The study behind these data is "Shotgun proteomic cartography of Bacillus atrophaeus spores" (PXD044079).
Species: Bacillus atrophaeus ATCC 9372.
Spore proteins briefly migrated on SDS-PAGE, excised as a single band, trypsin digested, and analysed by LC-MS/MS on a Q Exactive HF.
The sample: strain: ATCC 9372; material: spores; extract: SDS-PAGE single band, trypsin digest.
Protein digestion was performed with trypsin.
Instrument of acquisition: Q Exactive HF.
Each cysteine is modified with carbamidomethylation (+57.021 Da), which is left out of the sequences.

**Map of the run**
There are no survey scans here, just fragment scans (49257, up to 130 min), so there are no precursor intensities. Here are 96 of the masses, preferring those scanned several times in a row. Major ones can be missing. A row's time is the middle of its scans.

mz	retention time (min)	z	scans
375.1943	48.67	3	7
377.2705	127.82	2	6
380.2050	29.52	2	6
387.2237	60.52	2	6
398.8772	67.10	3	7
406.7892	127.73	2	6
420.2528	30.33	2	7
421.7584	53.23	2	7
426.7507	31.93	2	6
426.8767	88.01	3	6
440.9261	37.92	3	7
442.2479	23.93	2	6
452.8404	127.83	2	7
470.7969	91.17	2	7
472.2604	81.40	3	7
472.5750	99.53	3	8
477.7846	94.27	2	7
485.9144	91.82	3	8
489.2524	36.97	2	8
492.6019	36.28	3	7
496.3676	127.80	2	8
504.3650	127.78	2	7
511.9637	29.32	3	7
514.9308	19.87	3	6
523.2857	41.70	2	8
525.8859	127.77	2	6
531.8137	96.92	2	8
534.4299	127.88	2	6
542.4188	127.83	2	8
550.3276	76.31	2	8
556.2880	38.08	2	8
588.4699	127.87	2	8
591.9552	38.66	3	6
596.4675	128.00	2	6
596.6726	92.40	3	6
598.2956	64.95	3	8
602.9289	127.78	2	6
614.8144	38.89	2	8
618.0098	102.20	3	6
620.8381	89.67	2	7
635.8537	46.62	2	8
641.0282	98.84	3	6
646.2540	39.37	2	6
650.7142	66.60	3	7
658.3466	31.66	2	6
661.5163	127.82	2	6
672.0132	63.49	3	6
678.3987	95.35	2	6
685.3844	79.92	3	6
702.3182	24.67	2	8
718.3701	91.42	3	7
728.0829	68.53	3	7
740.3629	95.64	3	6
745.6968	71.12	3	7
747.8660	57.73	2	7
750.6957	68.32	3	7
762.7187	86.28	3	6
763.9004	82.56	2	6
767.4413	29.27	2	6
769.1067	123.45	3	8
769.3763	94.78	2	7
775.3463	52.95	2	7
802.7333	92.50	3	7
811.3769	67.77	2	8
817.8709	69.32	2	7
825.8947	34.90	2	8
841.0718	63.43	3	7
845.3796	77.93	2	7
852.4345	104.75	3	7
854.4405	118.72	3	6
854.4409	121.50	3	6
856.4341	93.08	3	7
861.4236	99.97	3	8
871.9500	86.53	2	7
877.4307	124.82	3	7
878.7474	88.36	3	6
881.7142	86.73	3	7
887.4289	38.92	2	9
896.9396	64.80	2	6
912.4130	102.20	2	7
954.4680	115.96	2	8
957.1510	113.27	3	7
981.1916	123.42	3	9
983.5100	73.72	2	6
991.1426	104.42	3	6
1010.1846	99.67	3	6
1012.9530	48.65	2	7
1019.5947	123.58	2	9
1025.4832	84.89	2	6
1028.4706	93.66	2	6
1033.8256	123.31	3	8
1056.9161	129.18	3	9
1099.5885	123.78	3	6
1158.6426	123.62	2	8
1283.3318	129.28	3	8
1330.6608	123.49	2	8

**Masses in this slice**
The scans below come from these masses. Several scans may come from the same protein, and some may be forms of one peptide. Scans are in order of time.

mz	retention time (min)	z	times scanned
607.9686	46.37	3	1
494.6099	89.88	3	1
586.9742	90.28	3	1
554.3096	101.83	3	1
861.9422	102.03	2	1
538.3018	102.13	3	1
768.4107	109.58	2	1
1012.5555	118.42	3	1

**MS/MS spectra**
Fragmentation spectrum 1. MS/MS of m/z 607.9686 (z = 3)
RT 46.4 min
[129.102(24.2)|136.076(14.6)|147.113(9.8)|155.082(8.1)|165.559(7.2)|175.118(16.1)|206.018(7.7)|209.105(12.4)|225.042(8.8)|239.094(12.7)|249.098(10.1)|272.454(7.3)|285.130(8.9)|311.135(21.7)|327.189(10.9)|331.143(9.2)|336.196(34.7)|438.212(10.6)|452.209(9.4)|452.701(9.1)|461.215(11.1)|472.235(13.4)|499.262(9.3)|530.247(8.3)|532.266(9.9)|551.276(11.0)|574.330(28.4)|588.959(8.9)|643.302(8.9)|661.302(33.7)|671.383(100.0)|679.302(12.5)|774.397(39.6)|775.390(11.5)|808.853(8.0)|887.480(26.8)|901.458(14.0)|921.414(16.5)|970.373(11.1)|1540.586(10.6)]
Assigned peaks:
175.118  y1 +R
574.330  y5
671.383  y6 +P
336.196  y6^2
679.302  b5
921.414  b7 +LE
461.215  b7^2
327.189  y6-H2O^2
249.098  b2-H2O
331.143  b5-H2O^2
452.209  b7-H2O^2
452.701  b7-NH3^2
155.082  int PG
Peptide call: EHFHQLEETPGTIQR, probability 90%
Protein: Acetyltransferase (BATR1942_16980, A0ABM5M292)

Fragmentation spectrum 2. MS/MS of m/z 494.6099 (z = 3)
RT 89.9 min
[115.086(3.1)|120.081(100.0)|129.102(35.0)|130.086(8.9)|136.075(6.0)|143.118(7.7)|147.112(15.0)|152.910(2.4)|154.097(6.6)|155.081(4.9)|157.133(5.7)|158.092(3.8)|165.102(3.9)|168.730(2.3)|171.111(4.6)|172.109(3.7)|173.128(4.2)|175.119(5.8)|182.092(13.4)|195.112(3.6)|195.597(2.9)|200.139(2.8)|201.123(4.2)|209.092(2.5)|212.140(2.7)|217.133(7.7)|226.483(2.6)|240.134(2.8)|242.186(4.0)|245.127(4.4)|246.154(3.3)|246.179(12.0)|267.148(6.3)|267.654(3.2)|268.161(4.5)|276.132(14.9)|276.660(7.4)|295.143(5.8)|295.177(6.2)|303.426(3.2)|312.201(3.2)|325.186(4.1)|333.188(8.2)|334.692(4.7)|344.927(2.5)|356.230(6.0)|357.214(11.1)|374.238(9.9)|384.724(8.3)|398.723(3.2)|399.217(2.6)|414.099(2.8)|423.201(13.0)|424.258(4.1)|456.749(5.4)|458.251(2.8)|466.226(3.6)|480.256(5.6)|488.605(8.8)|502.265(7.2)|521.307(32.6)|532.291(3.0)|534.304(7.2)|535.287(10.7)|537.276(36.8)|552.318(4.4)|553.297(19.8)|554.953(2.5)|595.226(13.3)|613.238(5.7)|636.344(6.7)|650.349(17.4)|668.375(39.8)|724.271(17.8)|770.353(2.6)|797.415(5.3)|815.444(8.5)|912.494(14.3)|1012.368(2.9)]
Assigned peaks:
147.112  y1 +K
246.179  y2 +V
374.238  y3 +Q
521.307  y4 +F
668.375  y5 +F
334.692  y5^2
815.444  y6 +F
912.494  y7 +P
456.749  y7^2
129.102  y1-H2O
130.086  y1-NH3
356.230  y3-H2O
357.214  y3-NH3
182.092  b2-H2O
295.177  b3-H2O
424.258  b4-NH3
212.140  b4-H2O^2
552.318  b5-H2O
553.297  b5-NH3
276.660  b5-H2O^2
650.349  b6-NH3
325.186  b6-H2O^2
797.415  b7-NH3
398.723  b7-H2O^2
399.217  b7-NH3^2
172.109  a2
488.605  p-H2O^3
217.133  int PF-CO
242.186  int IK
245.127  int PF
267.148  int FF-CO
276.132  int FQ
295.143  int FF
423.201  int FFQ
502.265  int KEPF
120.081  immonium F
Peptide call: QAIKEPFFFQVK, probability 99%
Protein: Acetyltransferase (BATR1942_16980, A0ABM5M292)

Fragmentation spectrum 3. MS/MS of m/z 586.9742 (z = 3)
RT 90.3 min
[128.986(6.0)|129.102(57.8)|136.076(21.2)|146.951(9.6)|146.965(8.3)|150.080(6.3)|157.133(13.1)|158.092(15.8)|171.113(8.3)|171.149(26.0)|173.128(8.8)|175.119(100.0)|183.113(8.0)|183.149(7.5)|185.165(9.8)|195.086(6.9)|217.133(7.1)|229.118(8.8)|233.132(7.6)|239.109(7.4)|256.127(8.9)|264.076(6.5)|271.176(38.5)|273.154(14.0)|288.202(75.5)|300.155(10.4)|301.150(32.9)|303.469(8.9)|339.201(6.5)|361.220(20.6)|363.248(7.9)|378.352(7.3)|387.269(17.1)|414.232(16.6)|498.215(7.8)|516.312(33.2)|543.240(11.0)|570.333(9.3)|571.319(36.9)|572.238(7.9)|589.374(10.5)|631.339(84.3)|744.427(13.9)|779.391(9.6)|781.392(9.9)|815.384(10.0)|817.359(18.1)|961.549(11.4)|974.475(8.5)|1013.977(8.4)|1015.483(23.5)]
Assigned peaks:
175.119  y1 +R
288.202  y2 +L
387.269  y3 +V
516.312  y4 +E
631.339  y5 +D
744.427  y6 +L
974.475  y8 +DD
1015.483  b9
158.092  y1-NH3
271.176  y2-NH3
171.149  a2
229.118  int DL
Peptide call: VVKLETDDDLDEVLR, probability 99%
Protein: Acetyltransferase (BATR1942_16980, A0ABM5M292)

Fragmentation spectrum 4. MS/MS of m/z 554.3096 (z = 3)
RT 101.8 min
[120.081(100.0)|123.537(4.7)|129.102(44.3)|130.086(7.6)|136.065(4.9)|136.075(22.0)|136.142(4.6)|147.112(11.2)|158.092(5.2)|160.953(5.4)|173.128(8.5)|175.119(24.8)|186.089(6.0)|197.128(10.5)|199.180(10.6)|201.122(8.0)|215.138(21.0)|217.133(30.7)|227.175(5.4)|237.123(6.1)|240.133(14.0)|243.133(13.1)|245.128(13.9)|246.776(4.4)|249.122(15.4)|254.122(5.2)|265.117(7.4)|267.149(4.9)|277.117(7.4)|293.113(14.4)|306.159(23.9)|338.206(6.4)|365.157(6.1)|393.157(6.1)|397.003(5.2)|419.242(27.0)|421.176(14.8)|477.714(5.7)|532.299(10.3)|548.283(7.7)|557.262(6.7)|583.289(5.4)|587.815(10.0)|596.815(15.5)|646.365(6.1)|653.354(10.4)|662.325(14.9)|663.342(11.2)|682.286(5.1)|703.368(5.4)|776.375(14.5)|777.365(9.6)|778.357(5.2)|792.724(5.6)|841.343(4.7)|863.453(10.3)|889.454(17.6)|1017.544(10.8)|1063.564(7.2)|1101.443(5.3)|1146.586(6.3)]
Assigned peaks:
147.112  y1 +K
532.299  y4 +KEQ
663.342  y5 +M
863.453  y7 +SI
1063.564  y9 +SL
596.815  y10^2 +E
653.354  y11^2 +I
243.133  b2 +EL
129.102  y1-H2O
130.086  y1-NH3
587.815  y10-H2O^2
338.206  b3-H2O
215.138  a2
Peptide call: ELIIESLSIMKEQK, probability 99%
Protein: Acetyltransferase (BATR1942_16980, A0ABM5M292)

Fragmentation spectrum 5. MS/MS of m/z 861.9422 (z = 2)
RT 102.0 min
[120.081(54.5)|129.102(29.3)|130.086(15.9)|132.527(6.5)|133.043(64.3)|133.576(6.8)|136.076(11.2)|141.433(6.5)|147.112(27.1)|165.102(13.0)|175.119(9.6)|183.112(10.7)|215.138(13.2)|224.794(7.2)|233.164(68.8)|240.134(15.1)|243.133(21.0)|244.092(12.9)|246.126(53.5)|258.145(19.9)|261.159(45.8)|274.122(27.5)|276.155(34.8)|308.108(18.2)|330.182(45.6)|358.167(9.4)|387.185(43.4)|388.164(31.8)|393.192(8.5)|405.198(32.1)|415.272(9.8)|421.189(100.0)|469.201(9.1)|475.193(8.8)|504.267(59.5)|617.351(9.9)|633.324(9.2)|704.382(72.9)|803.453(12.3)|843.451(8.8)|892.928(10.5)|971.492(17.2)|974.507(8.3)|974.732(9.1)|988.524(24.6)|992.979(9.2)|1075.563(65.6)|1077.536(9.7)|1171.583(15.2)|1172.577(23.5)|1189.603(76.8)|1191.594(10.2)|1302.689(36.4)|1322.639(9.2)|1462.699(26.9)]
Assigned peaks:
147.112  y1 +K
276.155  y2 +E
405.198  y3 +E
504.267  y4 +V
617.351  y5 +I
704.382  y6 +S
803.453  y7 +V
988.524  y9 +QG
1075.563  y10 +S
1189.603  y11 +N
1302.689  y12 +L
261.159  b2 +LF
421.189  b3 +C
129.102  y1-H2O
130.086  y1-NH3
258.145  y2-H2O
387.185  y3-H2O
843.451  y8-NH3
1171.583  y11-H2O
1172.577  y11-NH3
233.164  a2
393.192  a3
246.126  int CL-CO
274.122  int CL
308.108  int FC
388.164  int CLN
120.081  immonium F
133.043  immonium C(cam)
Peptide call: LFCLNSQGVSIVEEK, probability 99%
Protein: Acetyltransferase (BATR1942_16980, A0ABM5M292)

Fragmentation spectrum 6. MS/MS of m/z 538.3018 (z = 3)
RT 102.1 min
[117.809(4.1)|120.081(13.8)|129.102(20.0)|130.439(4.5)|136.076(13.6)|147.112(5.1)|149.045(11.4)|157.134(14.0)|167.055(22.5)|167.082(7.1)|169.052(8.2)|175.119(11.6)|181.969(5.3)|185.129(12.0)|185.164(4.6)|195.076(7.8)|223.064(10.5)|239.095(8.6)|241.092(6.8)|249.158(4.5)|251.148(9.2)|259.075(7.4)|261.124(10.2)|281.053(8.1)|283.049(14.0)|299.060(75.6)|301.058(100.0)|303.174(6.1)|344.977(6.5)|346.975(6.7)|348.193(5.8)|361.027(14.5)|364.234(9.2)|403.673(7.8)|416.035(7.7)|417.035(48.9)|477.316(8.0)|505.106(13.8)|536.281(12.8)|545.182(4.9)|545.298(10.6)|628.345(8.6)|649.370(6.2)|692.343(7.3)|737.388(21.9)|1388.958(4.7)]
Assigned peaks:
175.119  y1 +R
303.174  y2 +Q
545.298  y4 +LE
692.343  y5 +M[Oxidation]
251.148  b2 +LH
364.234  b3 +I
477.316  b4 +I
120.081  immonium F
Peptide call: LHIIPFTVM[Oxidation]LEQR, probability 90%
Protein: Acetyltransferase (BATR1942_16980, A0ABM5M292)

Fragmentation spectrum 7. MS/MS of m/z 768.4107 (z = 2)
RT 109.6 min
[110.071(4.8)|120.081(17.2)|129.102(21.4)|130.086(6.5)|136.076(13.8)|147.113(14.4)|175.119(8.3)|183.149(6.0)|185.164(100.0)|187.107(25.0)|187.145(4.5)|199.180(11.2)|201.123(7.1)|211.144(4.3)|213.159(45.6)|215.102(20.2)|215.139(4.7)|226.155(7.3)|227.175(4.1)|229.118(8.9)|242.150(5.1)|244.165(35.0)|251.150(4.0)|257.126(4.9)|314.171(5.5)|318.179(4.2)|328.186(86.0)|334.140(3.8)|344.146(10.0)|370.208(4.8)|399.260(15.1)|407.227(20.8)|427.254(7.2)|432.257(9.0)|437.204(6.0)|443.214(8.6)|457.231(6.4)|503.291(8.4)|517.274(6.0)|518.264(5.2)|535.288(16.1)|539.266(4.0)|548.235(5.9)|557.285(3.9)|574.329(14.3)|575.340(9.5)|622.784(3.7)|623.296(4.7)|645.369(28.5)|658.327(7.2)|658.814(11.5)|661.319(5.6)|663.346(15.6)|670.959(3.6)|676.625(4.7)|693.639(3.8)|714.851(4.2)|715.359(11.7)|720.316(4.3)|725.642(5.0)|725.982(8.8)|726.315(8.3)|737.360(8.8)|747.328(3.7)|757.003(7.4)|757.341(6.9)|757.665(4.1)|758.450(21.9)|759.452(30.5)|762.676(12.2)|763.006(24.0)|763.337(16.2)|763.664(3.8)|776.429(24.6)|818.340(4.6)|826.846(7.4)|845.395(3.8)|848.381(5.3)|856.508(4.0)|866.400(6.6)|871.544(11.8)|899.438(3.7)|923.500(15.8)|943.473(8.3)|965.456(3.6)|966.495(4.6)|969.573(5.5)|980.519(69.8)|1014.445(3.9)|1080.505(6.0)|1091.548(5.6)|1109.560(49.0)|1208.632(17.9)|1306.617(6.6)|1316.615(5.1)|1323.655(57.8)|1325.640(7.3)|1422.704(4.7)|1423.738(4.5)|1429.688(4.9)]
Assigned peaks:
147.113  y1 +K
244.165  y2 +P
407.227  y3 +Y
535.288  y4 +Q
663.346  y5 +Q
776.429  y6 +L
923.500  y7 +F
980.519  y8 +G
1109.560  y9 +E
1208.632  y10 +V
1323.655  y11 +D
213.159  b2 +IV
328.186  b3 +D
427.254  b4 +V
129.102  y1-H2O
130.086  y1-NH3
226.155  y2-H2O
517.274  y4-H2O
518.264  y4-NH3
1091.548  y9-H2O
185.164  a2
399.260  a4
187.107  int VD-CO
201.123  int VE-CO
215.102  int VD
229.118  int VE
242.150  int LQ
257.126  int QQ
314.171  int VDV
318.179  int GFL
334.140  int EGF
344.146  int DVE
370.208  int LQQ
443.214  int VDVE
120.081  immonium F
136.076  immonium Y
Peptide call: IVDVEGFLQQYPK, probability 99%
Protein: Acetyltransferase (BATR1942_16980, A0ABM5M292)

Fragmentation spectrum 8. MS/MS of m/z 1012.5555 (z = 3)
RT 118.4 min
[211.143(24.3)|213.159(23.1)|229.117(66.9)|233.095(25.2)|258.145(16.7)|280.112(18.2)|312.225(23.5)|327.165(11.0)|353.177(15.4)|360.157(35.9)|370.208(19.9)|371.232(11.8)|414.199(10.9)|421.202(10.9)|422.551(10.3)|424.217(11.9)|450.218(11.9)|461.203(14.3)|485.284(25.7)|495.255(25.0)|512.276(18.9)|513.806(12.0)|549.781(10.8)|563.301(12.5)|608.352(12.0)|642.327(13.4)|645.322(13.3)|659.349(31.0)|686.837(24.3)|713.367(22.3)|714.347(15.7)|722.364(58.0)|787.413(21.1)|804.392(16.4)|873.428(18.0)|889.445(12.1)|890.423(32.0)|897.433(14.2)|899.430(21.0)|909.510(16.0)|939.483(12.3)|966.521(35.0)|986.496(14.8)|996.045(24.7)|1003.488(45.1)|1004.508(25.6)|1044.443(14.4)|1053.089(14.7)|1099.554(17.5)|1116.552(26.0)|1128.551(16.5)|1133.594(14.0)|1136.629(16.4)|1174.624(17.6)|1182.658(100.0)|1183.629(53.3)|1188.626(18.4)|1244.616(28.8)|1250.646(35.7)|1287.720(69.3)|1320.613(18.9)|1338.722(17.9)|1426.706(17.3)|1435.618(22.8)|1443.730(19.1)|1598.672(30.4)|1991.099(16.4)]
Assigned peaks: no assignments
Peptide call: unknown

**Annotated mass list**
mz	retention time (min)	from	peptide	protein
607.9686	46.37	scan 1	EHFHQLEETPGTIQR	Acetyltransferase (A0ABM5M292)
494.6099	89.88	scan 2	QAIKEPFFFQVK	Acetyltransferase (A0ABM5M292)
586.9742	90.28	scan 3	VVKLETDDDLDEVLR	Acetyltransferase (A0ABM5M292)
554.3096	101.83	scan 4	ELIIESLSIMKEQK	Acetyltransferase (A0ABM5M292)
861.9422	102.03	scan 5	LFCLNSQGVSIVEEK	Acetyltransferase (A0ABM5M292)
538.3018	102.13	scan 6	LHIIPFTVM[Oxidation]LEQR	Acetyltransferase (A0ABM5M292)
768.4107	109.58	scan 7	IVDVEGFLQQYPK	Acetyltransferase (A0ABM5M292)
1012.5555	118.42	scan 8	unlabelled	-

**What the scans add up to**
- Scans 1, 2, 3, 4, 5, 6 and 7: 7 peptides of Acetyltransferase (BATR1942_16980, A0ABM5M292). These scans cover residues 4-18, 58-70, 94-107, 140-154, 280-304 and 314-328 of its 385 residues.